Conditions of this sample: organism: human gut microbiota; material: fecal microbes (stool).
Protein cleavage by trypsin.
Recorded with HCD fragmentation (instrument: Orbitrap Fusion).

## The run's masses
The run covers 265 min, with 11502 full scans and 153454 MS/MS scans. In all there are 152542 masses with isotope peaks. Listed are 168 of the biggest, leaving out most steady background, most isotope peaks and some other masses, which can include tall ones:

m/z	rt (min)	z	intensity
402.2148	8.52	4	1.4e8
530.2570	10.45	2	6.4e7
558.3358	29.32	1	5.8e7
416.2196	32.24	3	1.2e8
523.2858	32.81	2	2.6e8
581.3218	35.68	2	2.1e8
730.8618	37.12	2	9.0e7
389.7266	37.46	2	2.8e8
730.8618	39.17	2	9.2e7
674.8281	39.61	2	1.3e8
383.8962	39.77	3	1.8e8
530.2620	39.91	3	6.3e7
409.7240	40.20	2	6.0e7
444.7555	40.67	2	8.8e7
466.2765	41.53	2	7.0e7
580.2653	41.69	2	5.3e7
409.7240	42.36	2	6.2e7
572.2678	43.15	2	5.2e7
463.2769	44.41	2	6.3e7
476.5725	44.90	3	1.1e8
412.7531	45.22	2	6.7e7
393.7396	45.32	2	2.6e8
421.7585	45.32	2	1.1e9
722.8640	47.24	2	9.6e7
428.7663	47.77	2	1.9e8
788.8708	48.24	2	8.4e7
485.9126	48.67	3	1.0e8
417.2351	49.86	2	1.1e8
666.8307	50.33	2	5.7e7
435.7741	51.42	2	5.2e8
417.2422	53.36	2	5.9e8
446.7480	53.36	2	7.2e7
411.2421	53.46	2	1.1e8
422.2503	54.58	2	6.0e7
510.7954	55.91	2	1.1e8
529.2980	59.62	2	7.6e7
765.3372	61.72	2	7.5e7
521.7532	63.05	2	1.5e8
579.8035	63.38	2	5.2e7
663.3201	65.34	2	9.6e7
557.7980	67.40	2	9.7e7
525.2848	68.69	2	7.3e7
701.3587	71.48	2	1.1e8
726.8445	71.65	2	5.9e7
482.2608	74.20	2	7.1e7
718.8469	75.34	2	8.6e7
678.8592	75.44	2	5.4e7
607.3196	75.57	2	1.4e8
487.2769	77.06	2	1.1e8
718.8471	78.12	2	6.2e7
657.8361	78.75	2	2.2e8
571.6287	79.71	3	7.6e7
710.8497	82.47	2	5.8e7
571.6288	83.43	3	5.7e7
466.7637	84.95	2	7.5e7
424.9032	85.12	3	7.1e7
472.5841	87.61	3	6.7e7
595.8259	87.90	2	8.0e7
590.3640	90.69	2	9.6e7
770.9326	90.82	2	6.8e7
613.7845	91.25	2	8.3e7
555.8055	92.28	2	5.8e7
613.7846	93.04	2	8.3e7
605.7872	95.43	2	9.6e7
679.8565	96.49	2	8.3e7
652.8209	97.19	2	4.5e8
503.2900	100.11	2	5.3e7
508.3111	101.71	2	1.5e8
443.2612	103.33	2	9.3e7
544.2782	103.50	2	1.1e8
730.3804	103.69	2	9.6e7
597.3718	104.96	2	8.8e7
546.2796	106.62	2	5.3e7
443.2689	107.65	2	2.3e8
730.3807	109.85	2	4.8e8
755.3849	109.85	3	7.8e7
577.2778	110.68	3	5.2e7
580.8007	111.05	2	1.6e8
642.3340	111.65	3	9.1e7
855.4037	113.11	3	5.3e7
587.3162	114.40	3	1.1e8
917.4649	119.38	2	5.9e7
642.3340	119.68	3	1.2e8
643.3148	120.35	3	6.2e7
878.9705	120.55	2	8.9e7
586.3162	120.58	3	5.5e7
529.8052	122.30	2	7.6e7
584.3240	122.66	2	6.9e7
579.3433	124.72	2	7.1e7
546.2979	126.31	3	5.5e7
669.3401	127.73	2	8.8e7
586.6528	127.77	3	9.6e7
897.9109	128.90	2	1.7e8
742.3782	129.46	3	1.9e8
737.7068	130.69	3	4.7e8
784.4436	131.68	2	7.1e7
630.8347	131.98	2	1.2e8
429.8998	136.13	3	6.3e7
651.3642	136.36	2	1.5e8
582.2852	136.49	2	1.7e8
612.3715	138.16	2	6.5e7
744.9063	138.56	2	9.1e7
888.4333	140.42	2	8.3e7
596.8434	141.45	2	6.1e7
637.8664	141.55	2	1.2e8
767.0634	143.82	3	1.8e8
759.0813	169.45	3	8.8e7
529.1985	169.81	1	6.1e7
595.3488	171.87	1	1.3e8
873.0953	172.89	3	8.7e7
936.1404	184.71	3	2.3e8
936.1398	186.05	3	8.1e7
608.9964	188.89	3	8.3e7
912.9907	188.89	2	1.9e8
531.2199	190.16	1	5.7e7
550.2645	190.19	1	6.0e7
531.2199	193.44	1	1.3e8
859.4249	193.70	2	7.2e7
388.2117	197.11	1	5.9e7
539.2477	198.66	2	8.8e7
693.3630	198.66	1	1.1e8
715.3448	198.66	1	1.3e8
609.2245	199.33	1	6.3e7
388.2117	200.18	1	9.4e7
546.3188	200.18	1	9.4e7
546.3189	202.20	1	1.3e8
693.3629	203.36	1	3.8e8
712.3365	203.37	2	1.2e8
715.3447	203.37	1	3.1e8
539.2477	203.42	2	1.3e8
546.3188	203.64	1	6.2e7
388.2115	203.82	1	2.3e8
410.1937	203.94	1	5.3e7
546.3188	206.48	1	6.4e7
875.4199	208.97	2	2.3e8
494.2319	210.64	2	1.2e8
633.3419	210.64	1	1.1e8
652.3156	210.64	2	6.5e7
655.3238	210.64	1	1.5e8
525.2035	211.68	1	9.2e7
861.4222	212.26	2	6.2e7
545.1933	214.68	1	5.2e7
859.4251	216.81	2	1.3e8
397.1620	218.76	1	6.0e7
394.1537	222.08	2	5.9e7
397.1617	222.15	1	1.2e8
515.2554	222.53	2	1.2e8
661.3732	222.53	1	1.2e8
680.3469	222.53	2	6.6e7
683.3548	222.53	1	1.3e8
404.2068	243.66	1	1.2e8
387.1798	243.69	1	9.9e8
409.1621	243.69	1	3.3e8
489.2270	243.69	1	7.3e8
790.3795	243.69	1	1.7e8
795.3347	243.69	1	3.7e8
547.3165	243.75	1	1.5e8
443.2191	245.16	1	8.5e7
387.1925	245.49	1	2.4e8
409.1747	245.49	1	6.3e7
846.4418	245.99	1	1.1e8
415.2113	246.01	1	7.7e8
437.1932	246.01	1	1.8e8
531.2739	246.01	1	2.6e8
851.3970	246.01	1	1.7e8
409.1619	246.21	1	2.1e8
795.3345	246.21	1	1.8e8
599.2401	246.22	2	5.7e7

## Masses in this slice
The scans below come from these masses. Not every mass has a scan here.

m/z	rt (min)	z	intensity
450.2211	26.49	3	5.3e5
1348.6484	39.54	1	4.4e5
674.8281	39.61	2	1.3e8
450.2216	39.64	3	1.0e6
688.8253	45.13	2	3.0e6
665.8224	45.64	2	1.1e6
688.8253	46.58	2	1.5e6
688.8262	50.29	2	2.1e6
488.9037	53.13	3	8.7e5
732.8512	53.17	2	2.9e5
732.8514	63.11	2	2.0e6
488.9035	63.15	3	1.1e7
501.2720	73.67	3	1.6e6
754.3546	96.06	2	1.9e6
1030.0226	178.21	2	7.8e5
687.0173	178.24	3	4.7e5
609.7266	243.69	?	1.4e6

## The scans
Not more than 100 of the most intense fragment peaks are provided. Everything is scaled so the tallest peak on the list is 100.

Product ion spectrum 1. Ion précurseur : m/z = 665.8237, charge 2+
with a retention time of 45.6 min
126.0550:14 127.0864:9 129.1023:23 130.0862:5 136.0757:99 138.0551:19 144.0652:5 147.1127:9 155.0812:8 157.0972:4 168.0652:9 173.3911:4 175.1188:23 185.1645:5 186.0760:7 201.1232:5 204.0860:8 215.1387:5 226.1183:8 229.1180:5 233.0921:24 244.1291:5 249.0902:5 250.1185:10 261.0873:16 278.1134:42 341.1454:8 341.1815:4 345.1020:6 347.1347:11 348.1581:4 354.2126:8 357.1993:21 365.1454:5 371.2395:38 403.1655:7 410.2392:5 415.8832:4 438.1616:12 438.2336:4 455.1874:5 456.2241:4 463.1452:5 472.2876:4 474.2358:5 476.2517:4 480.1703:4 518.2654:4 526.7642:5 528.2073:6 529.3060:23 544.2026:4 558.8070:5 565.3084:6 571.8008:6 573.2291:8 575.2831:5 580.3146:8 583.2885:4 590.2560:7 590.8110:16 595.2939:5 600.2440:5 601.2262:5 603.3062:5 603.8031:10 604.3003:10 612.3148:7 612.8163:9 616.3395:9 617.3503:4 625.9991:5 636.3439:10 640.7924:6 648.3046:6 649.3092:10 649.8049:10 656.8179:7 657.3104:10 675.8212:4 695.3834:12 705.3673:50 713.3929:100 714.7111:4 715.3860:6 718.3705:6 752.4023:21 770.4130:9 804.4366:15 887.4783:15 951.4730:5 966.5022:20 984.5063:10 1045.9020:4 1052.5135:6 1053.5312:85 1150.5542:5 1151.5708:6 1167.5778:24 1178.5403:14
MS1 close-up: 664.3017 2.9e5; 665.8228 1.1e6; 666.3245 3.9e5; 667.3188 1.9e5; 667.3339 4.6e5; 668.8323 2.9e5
Hits:
  YNSD[Dehydrated]VGPSGTPVR (70%)
  none of these (30%)
Fragment assignments: y1 175.1188; y3 371.2395; y4 472.2876; y5 529.3060; y6 616.3395; y7 713.3929; y7++ 357.1993; y8 770.4130; y10 966.5022; y11 1053.5312; y12 1167.5778; b2 278.1134; b3 365.1454; y3-NH3 354.2126; y7-H2O 695.3834; y8-H2O 752.4023; y11-H2O++ 518.2654; y12-NH3 1150.5542; y12-H2O++ 575.2831; b2-NH3 261.0873; b3-H2O 347.1347; b5-NH3 544.2026; b6-H2O 600.2440; b6-NH3 601.2262; a2 250.1185; prec-H2O++ 656.8179; prec-NH3++ 657.3104; internal GP-CO 127.0864; internal VG-CO 129.1023; internal GP 155.0812; internal VG 157.0972; internal SD[Dehydrated]VG 341.1454; internal VGPS 341.1815; imm Y 136.0757

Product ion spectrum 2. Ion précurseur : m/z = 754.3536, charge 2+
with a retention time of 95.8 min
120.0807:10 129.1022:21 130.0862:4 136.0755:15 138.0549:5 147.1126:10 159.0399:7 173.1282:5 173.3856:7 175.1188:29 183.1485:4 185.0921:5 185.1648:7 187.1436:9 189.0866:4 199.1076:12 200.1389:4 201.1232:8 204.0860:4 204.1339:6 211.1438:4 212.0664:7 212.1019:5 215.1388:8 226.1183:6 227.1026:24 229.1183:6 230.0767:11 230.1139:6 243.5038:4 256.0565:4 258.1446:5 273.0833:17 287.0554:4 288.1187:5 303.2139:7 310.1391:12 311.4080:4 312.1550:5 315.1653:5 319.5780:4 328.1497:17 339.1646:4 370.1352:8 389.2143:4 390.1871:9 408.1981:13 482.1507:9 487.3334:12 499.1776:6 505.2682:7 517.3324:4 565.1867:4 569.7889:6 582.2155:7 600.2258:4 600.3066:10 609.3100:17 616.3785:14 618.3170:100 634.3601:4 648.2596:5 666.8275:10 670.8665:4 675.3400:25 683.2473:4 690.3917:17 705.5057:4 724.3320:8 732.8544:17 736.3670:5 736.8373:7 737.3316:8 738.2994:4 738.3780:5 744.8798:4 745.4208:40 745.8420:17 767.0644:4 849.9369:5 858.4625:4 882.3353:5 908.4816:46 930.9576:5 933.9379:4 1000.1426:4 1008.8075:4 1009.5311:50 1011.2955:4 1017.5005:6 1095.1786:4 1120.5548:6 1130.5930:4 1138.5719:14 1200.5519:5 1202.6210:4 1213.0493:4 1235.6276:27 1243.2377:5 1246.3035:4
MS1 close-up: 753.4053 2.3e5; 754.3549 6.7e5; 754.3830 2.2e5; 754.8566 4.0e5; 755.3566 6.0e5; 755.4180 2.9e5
Hits:
  [Carbamyl]-DNPETYEEALKR (85%)
  none of these (15%)
Fragment assignments: y1 175.1188; y2 303.2139; y4 487.3334; y5 616.3785; y6 745.4208; y7 908.4816; y8 1009.5311; y8++ 505.2682; y9 1138.5719; y9++ 569.7889; y10 1235.6276; y10++ 618.3170; y11++ 675.3400; b1 159.0399; b2 273.0833; b3 370.1352; b4 499.1776; b5 600.2258; y9-H2O 1120.5548; y10-H2O++ 609.3100; y11-NH3++ 666.8275; b2-NH3 256.0565; b4-NH3 482.1507; b5-H2O 582.2155; prec-NH3++ 745.8420; internal PE-CO 199.1076; internal NP 212.1019; internal PE 227.1026; internal PET-H2O 310.1391; internal PET 328.1497; imm Y 136.0755

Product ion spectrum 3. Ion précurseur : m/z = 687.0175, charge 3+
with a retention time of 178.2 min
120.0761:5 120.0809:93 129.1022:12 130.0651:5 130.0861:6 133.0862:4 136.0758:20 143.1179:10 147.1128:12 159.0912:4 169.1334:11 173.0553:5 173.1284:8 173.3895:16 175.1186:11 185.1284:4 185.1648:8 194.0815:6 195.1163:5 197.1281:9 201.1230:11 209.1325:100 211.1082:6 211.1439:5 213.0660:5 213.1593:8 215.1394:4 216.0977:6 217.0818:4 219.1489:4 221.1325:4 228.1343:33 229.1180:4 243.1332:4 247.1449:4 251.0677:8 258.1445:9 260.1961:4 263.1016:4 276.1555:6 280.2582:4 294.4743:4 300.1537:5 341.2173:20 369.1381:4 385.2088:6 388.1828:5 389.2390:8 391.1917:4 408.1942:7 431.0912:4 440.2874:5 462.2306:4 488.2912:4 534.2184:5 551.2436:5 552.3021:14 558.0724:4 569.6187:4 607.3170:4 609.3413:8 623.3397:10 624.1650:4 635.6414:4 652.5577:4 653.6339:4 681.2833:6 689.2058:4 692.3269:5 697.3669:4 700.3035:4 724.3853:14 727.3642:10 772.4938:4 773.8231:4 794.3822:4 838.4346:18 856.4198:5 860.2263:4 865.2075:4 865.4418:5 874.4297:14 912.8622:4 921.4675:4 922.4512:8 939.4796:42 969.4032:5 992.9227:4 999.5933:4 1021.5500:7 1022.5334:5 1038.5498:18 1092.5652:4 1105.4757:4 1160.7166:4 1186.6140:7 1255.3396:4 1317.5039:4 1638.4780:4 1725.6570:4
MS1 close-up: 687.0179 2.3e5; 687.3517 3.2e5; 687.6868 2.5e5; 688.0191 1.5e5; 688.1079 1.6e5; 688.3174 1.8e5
Hits:
  VQLVGDDFFVTNTAYLEK (99%)
Fragment assignments: y1 147.1128; y2 276.1555; y3 389.2390; y4 552.3021; y5 623.3397; y6 724.3853; y7 838.4346; y8 939.4796; y9 1038.5498; b2 228.1343; b3 341.2173; b4 440.2874; b7 727.3642; b8 874.4297; y1-H2O 129.1022; y1-NH3 130.0861; y2-H2O 258.1445; y8-H2O 921.4675; y8-NH3 922.4512; b2-NH3 211.1082; b8-H2O 856.4198; internal GD 173.0553; internal VT-CO 173.1284; internal LV-CO 185.1648; internal VT 201.1230; internal LV 213.1593; internal LE-CO 215.1394; internal TN 216.0977; internal FV-CO 219.1489; internal LE 243.1332; internal FV 247.1449; internal DF 263.1016; internal LVGD 385.2088; internal TNTA 388.1828; imm F 120.0809; imm Y 136.0758

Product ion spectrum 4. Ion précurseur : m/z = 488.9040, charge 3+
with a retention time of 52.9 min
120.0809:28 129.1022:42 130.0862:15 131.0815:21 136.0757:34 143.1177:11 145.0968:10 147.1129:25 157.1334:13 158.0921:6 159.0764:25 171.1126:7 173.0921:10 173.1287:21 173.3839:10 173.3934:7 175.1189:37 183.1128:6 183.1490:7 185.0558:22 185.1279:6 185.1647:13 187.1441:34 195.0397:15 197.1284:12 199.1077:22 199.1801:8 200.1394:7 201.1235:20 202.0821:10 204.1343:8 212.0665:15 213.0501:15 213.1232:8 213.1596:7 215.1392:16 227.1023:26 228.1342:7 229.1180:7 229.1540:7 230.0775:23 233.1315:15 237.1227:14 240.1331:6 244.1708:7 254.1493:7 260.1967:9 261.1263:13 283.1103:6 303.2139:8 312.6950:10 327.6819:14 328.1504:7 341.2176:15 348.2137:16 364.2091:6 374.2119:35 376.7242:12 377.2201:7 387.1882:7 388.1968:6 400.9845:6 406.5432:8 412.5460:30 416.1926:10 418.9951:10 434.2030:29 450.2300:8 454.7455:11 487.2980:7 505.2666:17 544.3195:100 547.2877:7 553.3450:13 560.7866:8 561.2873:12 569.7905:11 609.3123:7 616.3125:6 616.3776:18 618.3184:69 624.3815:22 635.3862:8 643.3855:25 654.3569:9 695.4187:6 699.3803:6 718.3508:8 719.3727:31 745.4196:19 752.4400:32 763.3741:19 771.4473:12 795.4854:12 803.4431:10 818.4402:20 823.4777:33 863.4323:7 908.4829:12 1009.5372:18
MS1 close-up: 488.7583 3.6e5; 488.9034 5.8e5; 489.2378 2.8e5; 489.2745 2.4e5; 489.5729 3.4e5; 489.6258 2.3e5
Compared with scan 2, the neutral mass is about 43.00 Da lighter. The peaks in common include that scan's y2, y5, y6, y7, y8, y8++, y9++ and y10++. Moved by the same mass: scan 2's b2 to 230.0775.
Hits:
  DNPETYEEALKR (99%)
Fragment assignments: y1 175.1189; y2 303.2139; y4++ 244.1708; y5 616.3776; y6 745.4196; y7 908.4829; y7++ 454.7455; y8 1009.5372; y8++ 505.2666; y9++ 569.7905; y10++ 618.3184; y10+++ 412.5460; b2 230.0775; y1-NH3 158.0921; y3-NH3++ 200.1394; y6-H2O++ 364.2091; y9-H2O++ 560.7866; y10-H2O++ 609.3123; b2-H2O 212.0665; b2-NH3 213.0501; a2 202.0821; internal PET 328.1504; imm Y 136.0757
Probable second peptide in the scan: TRPVVAAGAVGLAQR [z=3] - y3 374.2119; y4 487.2980; y5 544.3195; b5 553.3450; b6 624.3815; y6 643.3855; b7 695.4187; b8 752.4400; y8 771.4473; b9 823.4777

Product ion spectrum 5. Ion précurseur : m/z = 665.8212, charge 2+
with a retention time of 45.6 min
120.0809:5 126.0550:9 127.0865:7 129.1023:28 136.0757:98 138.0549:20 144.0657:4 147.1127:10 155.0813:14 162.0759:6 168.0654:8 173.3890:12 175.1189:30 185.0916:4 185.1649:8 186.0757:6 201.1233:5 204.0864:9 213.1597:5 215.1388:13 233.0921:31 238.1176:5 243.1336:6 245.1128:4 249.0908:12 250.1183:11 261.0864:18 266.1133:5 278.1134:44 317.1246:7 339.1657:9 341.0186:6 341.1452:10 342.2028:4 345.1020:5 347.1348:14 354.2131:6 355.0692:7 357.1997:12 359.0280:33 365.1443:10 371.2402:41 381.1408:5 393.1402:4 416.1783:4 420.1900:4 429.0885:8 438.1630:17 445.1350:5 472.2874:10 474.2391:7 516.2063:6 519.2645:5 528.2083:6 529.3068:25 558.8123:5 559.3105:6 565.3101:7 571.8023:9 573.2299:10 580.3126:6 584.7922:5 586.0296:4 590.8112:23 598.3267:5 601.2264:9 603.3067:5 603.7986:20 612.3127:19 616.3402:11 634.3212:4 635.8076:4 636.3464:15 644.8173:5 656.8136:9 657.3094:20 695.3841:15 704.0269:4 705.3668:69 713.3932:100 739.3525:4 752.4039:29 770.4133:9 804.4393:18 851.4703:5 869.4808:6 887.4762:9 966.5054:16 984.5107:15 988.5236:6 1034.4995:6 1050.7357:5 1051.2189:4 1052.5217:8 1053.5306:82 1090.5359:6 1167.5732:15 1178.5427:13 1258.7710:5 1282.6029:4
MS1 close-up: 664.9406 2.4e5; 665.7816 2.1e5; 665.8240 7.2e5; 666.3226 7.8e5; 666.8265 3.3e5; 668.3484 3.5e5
Hits:
  YNSD[Dehydrated]VGPSGTPVR (80%)
  YNS[Dehydrated]DVGPSGTPVR (10%)
These differ only in where the modification sits.
Fragment assignments (best match): y1 175.1189; y3 371.2402; y4 472.2874; y5 529.3068; y6 616.3402; y7 713.3932; y7++ 357.1997; y8 770.4133; y9 869.4808; y10 966.5054; y11 1053.5306; y12 1167.5732; b2 278.1134; b3 365.1443; y3-NH3 354.2131; y6-H2O 598.3267; y7-H2O 695.3841; y8-H2O 752.4039; y9-H2O 851.4703; b2-NH3 261.0864; b3-H2O 347.1348; b4-NH3 445.1350; b6-NH3 601.2264; a2 250.1183; prec-H2O++ 656.8136; prec-NH3++ 657.3094; internal GP-CO 127.0865; internal GP 155.0813; internal PS 185.0916; internal SD[Dehydrated]VG 341.1452; imm Y 136.0757

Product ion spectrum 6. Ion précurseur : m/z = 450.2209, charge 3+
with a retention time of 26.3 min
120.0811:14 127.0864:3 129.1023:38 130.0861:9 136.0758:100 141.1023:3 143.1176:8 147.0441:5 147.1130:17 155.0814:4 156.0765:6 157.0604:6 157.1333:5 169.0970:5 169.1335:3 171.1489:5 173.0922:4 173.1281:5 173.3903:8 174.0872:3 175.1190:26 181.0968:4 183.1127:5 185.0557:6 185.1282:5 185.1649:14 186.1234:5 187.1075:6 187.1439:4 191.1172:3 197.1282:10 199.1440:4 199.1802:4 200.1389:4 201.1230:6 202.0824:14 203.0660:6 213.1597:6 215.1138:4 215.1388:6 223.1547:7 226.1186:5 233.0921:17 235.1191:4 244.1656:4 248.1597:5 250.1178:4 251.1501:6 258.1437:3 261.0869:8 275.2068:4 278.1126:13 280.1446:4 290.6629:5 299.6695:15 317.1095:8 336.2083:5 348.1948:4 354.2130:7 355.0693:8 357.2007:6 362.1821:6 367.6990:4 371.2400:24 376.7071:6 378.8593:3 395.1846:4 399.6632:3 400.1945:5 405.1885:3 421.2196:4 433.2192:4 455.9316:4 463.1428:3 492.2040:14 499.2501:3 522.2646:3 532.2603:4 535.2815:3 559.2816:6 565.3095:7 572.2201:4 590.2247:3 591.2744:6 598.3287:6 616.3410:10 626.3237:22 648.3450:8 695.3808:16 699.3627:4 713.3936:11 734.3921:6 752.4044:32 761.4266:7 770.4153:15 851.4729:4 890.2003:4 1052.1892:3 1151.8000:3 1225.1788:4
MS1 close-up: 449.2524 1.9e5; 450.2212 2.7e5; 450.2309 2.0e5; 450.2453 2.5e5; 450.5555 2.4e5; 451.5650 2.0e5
Hits:
  YNSDVGPSGTPVR (99%)
Fragment assignments: y1 175.1190; y3 371.2400; y3++ 186.1234; y6 616.3410; y7 713.3936; y7++ 357.2007; y8 770.4153; b2 278.1126; y3-NH3 354.2130; y6-H2O 598.3287; y6-H2O++ 299.6695; y7-H2O 695.3808; y7-H2O++ 348.1948; y8-H2O 752.4044; y8-H2O++ 376.7071; y9-H2O 851.4729; b2-NH3 261.0869; b4-NH3 463.1428; a2 250.1178; internal NSD 317.1095; imm Y 136.0758

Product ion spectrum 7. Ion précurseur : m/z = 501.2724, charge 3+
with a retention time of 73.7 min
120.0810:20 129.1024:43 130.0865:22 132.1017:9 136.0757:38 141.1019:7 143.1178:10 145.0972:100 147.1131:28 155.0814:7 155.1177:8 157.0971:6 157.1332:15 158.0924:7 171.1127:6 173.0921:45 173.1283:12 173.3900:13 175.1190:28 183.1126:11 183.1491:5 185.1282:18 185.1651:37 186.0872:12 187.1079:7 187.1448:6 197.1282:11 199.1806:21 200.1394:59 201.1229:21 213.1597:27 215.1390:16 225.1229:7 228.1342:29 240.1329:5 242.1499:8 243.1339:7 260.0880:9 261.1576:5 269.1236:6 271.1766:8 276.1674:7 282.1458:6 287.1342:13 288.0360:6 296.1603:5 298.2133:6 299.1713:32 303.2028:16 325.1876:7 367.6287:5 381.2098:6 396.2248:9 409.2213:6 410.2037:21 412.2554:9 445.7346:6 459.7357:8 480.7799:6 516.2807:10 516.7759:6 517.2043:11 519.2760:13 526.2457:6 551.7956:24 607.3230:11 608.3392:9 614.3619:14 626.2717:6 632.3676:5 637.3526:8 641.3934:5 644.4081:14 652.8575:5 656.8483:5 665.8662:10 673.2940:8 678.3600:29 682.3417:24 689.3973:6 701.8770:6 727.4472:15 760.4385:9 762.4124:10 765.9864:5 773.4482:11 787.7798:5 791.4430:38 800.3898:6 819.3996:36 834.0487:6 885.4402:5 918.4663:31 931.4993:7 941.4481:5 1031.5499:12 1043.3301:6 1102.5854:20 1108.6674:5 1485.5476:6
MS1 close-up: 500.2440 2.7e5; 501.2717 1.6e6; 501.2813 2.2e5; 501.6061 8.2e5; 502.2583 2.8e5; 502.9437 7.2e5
Hits:
  TANIALVHYTDGVK (99%)
Fragment assignments: y1 147.1131; y3 303.2028; y5 519.2760; y6 682.3417; y7 819.3996; y7++ 410.2037; y8 918.4663; y8++ 459.7357; y9 1031.5499; y9++ 516.2807; y10 1102.5854; y10++ 551.7956; y11++ 608.3392; b2 173.0921; b3 287.1342; y1-H2O 129.1024; y1-NH3 130.0865; y12-NH3++ 656.8483; b2-H2O 155.0814; b3-H2O 269.1236; a2 145.0972; internal IAL 298.2133; internal ANI 299.1713; internal NIAL 412.2554; internal HYTD 517.2043; imm Y 136.0757

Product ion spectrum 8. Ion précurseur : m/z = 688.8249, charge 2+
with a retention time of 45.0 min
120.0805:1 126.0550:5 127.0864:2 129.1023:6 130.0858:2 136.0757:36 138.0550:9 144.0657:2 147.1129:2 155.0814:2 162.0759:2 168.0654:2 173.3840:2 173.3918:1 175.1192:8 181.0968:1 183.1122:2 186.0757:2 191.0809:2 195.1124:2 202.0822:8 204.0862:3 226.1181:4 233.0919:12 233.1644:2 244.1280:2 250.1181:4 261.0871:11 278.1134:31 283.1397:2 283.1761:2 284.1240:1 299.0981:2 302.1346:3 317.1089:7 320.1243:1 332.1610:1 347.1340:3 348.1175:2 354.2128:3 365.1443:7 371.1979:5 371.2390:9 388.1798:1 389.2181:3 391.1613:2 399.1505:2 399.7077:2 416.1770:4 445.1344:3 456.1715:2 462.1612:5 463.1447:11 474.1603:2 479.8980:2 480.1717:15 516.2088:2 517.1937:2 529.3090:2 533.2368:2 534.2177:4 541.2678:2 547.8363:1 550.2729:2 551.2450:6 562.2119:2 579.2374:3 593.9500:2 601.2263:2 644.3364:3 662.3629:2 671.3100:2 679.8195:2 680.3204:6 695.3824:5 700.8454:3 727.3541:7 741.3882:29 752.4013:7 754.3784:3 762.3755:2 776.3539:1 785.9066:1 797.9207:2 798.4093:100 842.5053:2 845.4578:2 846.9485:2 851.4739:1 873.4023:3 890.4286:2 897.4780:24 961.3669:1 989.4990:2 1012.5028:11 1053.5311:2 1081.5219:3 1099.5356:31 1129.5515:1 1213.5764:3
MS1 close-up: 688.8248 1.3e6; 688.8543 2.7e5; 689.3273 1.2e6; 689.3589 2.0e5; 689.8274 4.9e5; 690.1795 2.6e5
Compared with scan 6, the neutral mass is about 27.99 Da heavier. Recurring here: that scan's b2, y1 and y3. Shifted by that mass, divided by the ion's charge: scan 6's y6 to 644.3364, y7 to 741.3882, y7++ to 371.1979, y8 to 798.4093.
Hits:
  YNSDVGPS[Formyl]GTPVR (85%)
  none of these (15%)
Fragment assignments: y1 175.1192; y3 371.2390; y5 529.3090; y6 644.3364; y7 741.3882; y7++ 371.1979; y8 798.4093; y8++ 399.7077; y9 897.4780; y10 1012.5028; y11 1099.5356; y11++ 550.2729; y12 1213.5764; b2 278.1134; b3 365.1443; b4 480.1717; b5 579.2374; y3-NH3 354.2128; y11-H2O 1081.5219; y11-H2O++ 541.2678; b2-NH3 261.0871; b3-H2O 347.1340; b3-NH3 348.1175; b4-H2O 462.1612; b4-NH3 463.1447; b5-NH3 562.2119; a2 250.1181; a5 551.2450; prec-H2O++ 679.8195; internal GP-CO 127.0864; internal GP 155.0814; internal NS 202.0822; internal SDV-H2O 284.1240; internal NSD-H2O 299.0981; internal SDV 302.1346; internal NSD 317.1089; internal NSDV 416.1770; imm Y 136.0757

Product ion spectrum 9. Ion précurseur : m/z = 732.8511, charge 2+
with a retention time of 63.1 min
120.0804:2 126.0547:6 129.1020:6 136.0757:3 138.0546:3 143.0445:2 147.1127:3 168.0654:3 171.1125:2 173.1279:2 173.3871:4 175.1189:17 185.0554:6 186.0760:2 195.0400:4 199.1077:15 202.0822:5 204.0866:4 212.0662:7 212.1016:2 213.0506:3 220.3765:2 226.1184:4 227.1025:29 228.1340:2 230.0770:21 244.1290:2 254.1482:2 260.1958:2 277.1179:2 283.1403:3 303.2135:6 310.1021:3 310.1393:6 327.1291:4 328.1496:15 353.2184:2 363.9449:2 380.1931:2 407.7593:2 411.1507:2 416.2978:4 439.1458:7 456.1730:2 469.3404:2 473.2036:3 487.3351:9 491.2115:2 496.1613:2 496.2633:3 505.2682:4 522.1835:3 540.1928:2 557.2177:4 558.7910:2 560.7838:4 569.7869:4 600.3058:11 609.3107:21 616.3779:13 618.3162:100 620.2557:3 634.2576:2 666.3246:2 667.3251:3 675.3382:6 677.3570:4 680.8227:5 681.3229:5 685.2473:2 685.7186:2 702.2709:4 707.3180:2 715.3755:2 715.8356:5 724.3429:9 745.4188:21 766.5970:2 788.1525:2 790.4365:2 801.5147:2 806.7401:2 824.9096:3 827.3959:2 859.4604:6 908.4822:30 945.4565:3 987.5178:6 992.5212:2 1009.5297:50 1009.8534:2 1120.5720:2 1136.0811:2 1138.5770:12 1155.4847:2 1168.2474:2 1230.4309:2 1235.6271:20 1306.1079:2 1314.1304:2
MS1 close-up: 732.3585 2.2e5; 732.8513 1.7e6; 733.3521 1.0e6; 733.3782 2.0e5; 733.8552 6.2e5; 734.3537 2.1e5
The same neutral mass as scan 4, at another charge, but 10 min later. Shared peaks include scan 4's y2, y5, y6, y7, y8, y8++, y9++ and y10++.
Hits:
  DNPETYEEALKR (99%)
Fragment assignments: y1 175.1189; y2 303.2135; y3 416.2978; y4 487.3351; y5 616.3779; y6 745.4188; y7 908.4822; y8 1009.5297; y8++ 505.2682; y9 1138.5770; y9++ 569.7869; y10 1235.6271; y10++ 618.3162; y11++ 675.3382; b2 230.0770; b3 327.1291; b4 456.1730; b5 557.2177; y8-H2O++ 496.2633; y9-H2O 1120.5720; y9-H2O++ 560.7838; y10-H2O++ 609.3107; b2-H2O 212.0662; b2-NH3 213.0506; b3-NH3 310.1021; b4-NH3 439.1458; b5-NH3 540.1928; b6-H2O 702.2709; a2 202.0822; prec-NH3++ 724.3429; internal PE-CO 199.1077; internal NP 212.1016; internal PE 227.1025; internal PET-H2O 310.1393; internal PET 328.1496; internal PETY 491.2115; internal PETYE 620.2557; imm Y 136.0757

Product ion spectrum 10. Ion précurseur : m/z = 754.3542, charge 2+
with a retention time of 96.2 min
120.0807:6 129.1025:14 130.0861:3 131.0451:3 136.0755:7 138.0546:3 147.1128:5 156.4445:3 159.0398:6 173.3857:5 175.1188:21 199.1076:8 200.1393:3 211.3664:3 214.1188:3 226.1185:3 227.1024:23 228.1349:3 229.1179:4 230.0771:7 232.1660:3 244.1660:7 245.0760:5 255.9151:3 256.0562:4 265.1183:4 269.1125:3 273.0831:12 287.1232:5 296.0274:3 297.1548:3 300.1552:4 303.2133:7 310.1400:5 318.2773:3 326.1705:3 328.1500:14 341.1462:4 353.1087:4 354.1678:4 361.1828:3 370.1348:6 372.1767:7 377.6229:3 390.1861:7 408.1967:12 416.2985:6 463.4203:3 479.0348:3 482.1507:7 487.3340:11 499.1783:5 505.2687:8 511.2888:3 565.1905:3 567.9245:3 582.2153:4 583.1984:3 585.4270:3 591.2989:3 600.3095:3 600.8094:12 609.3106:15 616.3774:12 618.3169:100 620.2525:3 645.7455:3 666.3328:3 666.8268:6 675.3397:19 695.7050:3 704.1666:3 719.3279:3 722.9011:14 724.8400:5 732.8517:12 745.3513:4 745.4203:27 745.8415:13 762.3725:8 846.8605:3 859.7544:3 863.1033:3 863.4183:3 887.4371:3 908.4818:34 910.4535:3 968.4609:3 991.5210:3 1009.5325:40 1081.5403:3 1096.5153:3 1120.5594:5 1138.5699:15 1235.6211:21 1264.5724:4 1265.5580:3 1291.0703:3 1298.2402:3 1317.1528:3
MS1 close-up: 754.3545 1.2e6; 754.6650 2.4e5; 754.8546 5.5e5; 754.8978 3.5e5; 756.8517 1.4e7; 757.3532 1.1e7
The same precursor as scan 2 and at about the same time. Shared peaks include that scan's y6, y7, y8, y8++, y9, y10, y10++ and y11++.
Hits:
  [Carbamyl]-DNPETYEEALKR (85%)
  none of these (15%)
Fragment assignments: y1 175.1188; y2 303.2133; y3 416.2985; y4 487.3340; y5 616.3774; y6 745.4203; y7 908.4818; y8 1009.5325; y8++ 505.2687; y9 1138.5699; y10 1235.6211; y10++ 618.3169; y11++ 675.3397; b1 159.0398; b2 273.0831; b3 370.1348; b4 499.1783; y8-H2O 991.5210; y9-H2O 1120.5594; y10-H2O++ 609.3106; y11-H2O++ 666.3328; y11-NH3++ 666.8268; b2-NH3 256.0562; b3-NH3 353.1087; b4-NH3 482.1507; b5-H2O 582.2153; b5-NH3 583.1984; a1 131.0451; prec-H2O++ 745.3513; prec-NH3++ 745.8415; internal PE-CO 199.1076; internal PE 227.1024; internal TY 265.1183; internal PET-H2O 310.1400; internal PET 328.1500; internal NPE 341.1462; internal PETYE 620.2525; imm Y 136.0755

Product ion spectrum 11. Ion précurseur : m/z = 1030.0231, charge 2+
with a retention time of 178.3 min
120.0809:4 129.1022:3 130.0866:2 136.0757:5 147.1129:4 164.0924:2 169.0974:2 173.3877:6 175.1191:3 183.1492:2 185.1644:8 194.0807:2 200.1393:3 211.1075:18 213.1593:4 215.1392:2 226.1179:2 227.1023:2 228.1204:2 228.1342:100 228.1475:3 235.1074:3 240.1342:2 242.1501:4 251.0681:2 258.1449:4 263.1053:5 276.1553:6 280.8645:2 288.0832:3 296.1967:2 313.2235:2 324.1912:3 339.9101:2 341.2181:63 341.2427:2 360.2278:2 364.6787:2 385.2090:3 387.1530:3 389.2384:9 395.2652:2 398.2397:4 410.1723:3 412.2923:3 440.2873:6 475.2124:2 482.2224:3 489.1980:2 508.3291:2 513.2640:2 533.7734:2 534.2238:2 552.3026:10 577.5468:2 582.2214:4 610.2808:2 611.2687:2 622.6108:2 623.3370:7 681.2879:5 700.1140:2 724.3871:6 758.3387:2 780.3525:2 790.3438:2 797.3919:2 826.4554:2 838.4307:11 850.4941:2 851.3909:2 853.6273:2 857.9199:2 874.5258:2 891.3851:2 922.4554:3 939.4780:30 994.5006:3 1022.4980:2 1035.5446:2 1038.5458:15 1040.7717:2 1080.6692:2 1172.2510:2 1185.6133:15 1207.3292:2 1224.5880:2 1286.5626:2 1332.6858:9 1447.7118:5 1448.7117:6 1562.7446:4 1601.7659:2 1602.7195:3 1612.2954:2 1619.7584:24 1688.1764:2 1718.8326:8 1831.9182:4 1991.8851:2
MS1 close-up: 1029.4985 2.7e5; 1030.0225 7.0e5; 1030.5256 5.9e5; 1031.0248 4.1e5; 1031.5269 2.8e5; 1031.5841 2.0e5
The same neutral mass as scan 3, in a different charge state and at about the same time. The peaks in common include that scan's y2, y3, y4, y5, y6, y7, y8 and y9.
Hits:
  VQLVGDDFFVTNTAYLEK (99%)
Fragment assignments: y1 147.1129; y2 276.1553; y3 389.2384; y4 552.3026; y5 623.3370; y6 724.3871; y7 838.4307; y8 939.4780; y9 1038.5458; y10 1185.6133; y11 1332.6858; y12 1447.7118; y13 1562.7446; y14 1619.7584; y15 1718.8326; y16 1831.9182; b2 228.1342; b3 341.2181; b4 440.2873; y1-H2O 129.1022; y1-NH3 130.0866; y2-H2O 258.1449; y8-NH3 922.4554; y14-NH3 1602.7195; b2-NH3 211.1075; b3-NH3 324.1912; a2 200.1393; a3 313.2235; a4 412.2923; internal LV-CO 185.1644; internal LV 213.1593; internal AY 235.1074; internal QL 242.1501; internal GDD 288.0832; internal LVGD 385.2090; internal VGDD 387.1530; internal QLVG 398.2397; internal DFF 410.1723; imm F 120.0809; imm Y 136.0757; y12 isotope 1448.7117

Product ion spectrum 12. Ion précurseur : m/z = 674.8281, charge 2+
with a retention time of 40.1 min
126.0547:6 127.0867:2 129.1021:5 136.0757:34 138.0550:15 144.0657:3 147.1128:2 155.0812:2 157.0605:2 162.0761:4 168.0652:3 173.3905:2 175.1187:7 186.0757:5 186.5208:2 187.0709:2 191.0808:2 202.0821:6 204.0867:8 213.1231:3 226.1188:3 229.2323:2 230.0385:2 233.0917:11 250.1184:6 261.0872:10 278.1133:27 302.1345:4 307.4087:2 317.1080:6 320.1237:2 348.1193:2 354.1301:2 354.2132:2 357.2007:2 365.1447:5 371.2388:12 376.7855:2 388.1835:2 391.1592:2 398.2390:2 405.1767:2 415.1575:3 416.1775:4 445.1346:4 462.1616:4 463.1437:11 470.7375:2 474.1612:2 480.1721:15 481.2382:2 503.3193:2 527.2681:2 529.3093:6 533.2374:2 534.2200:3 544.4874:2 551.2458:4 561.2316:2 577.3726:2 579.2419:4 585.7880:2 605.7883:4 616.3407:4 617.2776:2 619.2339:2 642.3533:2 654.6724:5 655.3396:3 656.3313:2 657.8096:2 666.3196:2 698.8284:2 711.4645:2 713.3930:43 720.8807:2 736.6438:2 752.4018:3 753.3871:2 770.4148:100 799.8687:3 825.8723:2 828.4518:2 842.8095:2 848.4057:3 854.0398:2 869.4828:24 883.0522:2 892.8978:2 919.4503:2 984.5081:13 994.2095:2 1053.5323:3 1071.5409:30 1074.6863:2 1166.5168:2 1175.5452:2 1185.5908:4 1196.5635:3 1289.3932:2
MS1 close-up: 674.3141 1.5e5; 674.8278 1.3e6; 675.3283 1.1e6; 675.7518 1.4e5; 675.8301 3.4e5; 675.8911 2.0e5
The same neutral mass as scan 6, at another charge, but 14 min later. Recurring here: that scan's b2, y1, y3, y6, y7, y7++ and y8.
Hits:
  YNSDVGPSGTPVR (99%)
Fragment assignments: y1 175.1187; y3 371.2388; y5 529.3093; y6 616.3407; y7 713.3930; y7++ 357.2007; y8 770.4148; y9 869.4828; y10 984.5081; y11 1071.5409; y12 1185.5908; b2 278.1133; b3 365.1447; b4 480.1721; b5 579.2419; y3-NH3 354.2132; y8-H2O 752.4018; y8-NH3 753.3871; y11-H2O 1053.5323; y11-H2O++ 527.2681; b2-NH3 261.0872; b3-NH3 348.1193; b4-H2O 462.1616; b4-NH3 463.1437; b5-H2O 561.2316; b6-NH3 619.2339; a2 250.1184; a5 551.2458; prec-NH3++ 666.3196; internal GP-CO 127.0867; internal GP 155.0812; internal NS 202.0821; internal SDV 302.1345; internal NSD 317.1080; internal NSDV 416.1775; imm Y 136.0757

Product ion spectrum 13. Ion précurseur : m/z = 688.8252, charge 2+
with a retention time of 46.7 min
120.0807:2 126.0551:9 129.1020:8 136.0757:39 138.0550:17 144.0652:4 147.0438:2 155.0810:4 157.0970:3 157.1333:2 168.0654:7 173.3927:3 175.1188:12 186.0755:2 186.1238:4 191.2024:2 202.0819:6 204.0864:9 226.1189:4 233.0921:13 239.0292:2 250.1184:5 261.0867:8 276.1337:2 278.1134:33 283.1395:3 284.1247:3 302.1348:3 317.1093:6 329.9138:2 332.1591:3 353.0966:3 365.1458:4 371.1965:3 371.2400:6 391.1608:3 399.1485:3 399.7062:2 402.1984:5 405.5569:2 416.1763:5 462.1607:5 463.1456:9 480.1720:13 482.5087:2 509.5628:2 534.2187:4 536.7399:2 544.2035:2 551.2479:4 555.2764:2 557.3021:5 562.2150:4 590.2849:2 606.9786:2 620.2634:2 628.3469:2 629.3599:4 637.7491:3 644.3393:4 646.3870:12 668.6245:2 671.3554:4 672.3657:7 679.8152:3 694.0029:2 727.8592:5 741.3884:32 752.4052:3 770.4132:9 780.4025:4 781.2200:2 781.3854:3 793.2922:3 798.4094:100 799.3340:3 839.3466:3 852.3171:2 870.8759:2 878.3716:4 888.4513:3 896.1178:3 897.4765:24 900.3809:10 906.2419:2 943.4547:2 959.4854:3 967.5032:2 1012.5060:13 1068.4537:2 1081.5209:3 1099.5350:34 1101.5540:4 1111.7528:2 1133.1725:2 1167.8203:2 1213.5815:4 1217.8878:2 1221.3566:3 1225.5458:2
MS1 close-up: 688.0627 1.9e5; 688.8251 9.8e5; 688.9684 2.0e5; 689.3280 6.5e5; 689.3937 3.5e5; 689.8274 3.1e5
Same precursor as scan 8, but 2 min later. A modification may sit on another residue here, which would move the fragments between the two sites. The peaks in common include scan 8's y7, y7++, y8, y8++, y9, y10, y11 and y12.
Hits:
  YNSDVGPSGT[Formyl]PVR (85%)
  none of these (15%)
Fragment assignments: y1 175.1188; y3 371.2400; y5 557.3021; y6 644.3393; y7 741.3884; y7++ 371.1965; y8 798.4094; y8++ 399.7062; y9 897.4765; y10 1012.5060; y11 1099.5350; y12 1213.5815; b2 278.1134; b3 365.1458; b4 480.1720; y8-H2O 780.4025; y8-NH3 781.3854; y11-H2O 1081.5209; b2-NH3 261.0867; b4-H2O 462.1607; b4-NH3 463.1456; b5-NH3 562.2150; a2 250.1184; prec-H2O++ 679.8152; internal VG-CO 129.1020; internal GP 155.0810; internal VG 157.0970; internal NS 202.0819; internal GT[Formyl]P 284.1247; internal SDV 302.1348; internal NSD 317.1093; internal NSDV 416.1763; imm Y 136.0757

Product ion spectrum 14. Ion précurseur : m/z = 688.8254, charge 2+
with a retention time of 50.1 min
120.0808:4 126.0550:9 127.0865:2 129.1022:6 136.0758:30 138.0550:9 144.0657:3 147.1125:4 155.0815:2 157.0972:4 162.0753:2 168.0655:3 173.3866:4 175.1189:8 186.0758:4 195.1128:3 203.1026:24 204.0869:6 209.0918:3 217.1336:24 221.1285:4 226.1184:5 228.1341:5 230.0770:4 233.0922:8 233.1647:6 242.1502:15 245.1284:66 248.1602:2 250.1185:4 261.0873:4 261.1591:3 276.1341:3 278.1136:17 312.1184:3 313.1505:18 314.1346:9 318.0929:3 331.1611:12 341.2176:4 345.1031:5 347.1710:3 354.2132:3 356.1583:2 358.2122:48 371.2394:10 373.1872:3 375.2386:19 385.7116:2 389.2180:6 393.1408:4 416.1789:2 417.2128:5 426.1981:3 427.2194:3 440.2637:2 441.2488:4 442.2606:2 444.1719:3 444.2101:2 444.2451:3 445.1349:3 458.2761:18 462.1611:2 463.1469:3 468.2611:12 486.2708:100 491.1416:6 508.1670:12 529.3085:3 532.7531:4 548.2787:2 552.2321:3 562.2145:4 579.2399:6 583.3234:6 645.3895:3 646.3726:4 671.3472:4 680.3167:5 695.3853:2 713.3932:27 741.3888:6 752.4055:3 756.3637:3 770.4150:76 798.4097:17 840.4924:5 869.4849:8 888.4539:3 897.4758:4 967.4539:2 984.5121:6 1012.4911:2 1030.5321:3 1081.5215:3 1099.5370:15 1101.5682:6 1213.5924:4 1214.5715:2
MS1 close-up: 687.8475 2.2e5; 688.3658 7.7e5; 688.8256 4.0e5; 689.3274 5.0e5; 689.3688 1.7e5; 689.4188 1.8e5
The same precursor as scan 13, but 3 min later. A modification may sit on another residue here, which would move the fragments between the two sites. Recurring here: scan 13's b2, y1, y3 and y11.
Hits:
  YNS[Formyl]DVGPSGTPVR (90%)
Fragment assignments: y1 175.1189; y3 371.2394; y5 529.3085; y7 713.3932; y8 770.4150; y8++ 385.7116; y9 869.4849; y10 984.5121; y11 1099.5370; b2 278.1136; b3 393.1408; b4 508.1670; y3-NH3 354.2132; y7-H2O 695.3853; y8-H2O 752.4055; y11-H2O 1081.5215; b2-NH3 261.0873; b4-NH3 491.1416; a2 250.1185; prec-NH3++ 680.3167; internal NS[Formyl]D 345.1031; internal NS[Formyl]DV 444.1719; imm Y 136.0758

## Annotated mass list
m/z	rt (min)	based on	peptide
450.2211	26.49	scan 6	YNSDVGPSGTPVR
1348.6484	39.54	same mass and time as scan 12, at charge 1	YNSDVGPSGTPVR
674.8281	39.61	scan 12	YNSDVGPSGTPVR
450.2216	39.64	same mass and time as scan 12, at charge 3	YNSDVGPSGTPVR
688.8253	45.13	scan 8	YNSDVGPS[Formyl]GTPVR
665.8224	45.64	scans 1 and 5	YNSD[Dehydrated]VGPSGTPVR (site uncertain)
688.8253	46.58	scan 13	YNSDVGPSGT[Formyl]PVR
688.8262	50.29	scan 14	YNS[Formyl]DVGPSGTPVR
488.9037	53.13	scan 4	DNPETYEEALKR
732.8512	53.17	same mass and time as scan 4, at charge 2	DNPETYEEALKR
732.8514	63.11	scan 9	DNPETYEEALKR
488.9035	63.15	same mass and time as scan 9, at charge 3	DNPETYEEALKR
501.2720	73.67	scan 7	TANIALVHYTDGVK
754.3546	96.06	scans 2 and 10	[Carbamyl]-DNPETYEEALKR
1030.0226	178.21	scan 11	VQLVGDDFFVTNTAYLEK
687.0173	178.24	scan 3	VQLVGDDFFVTNTAYLEK
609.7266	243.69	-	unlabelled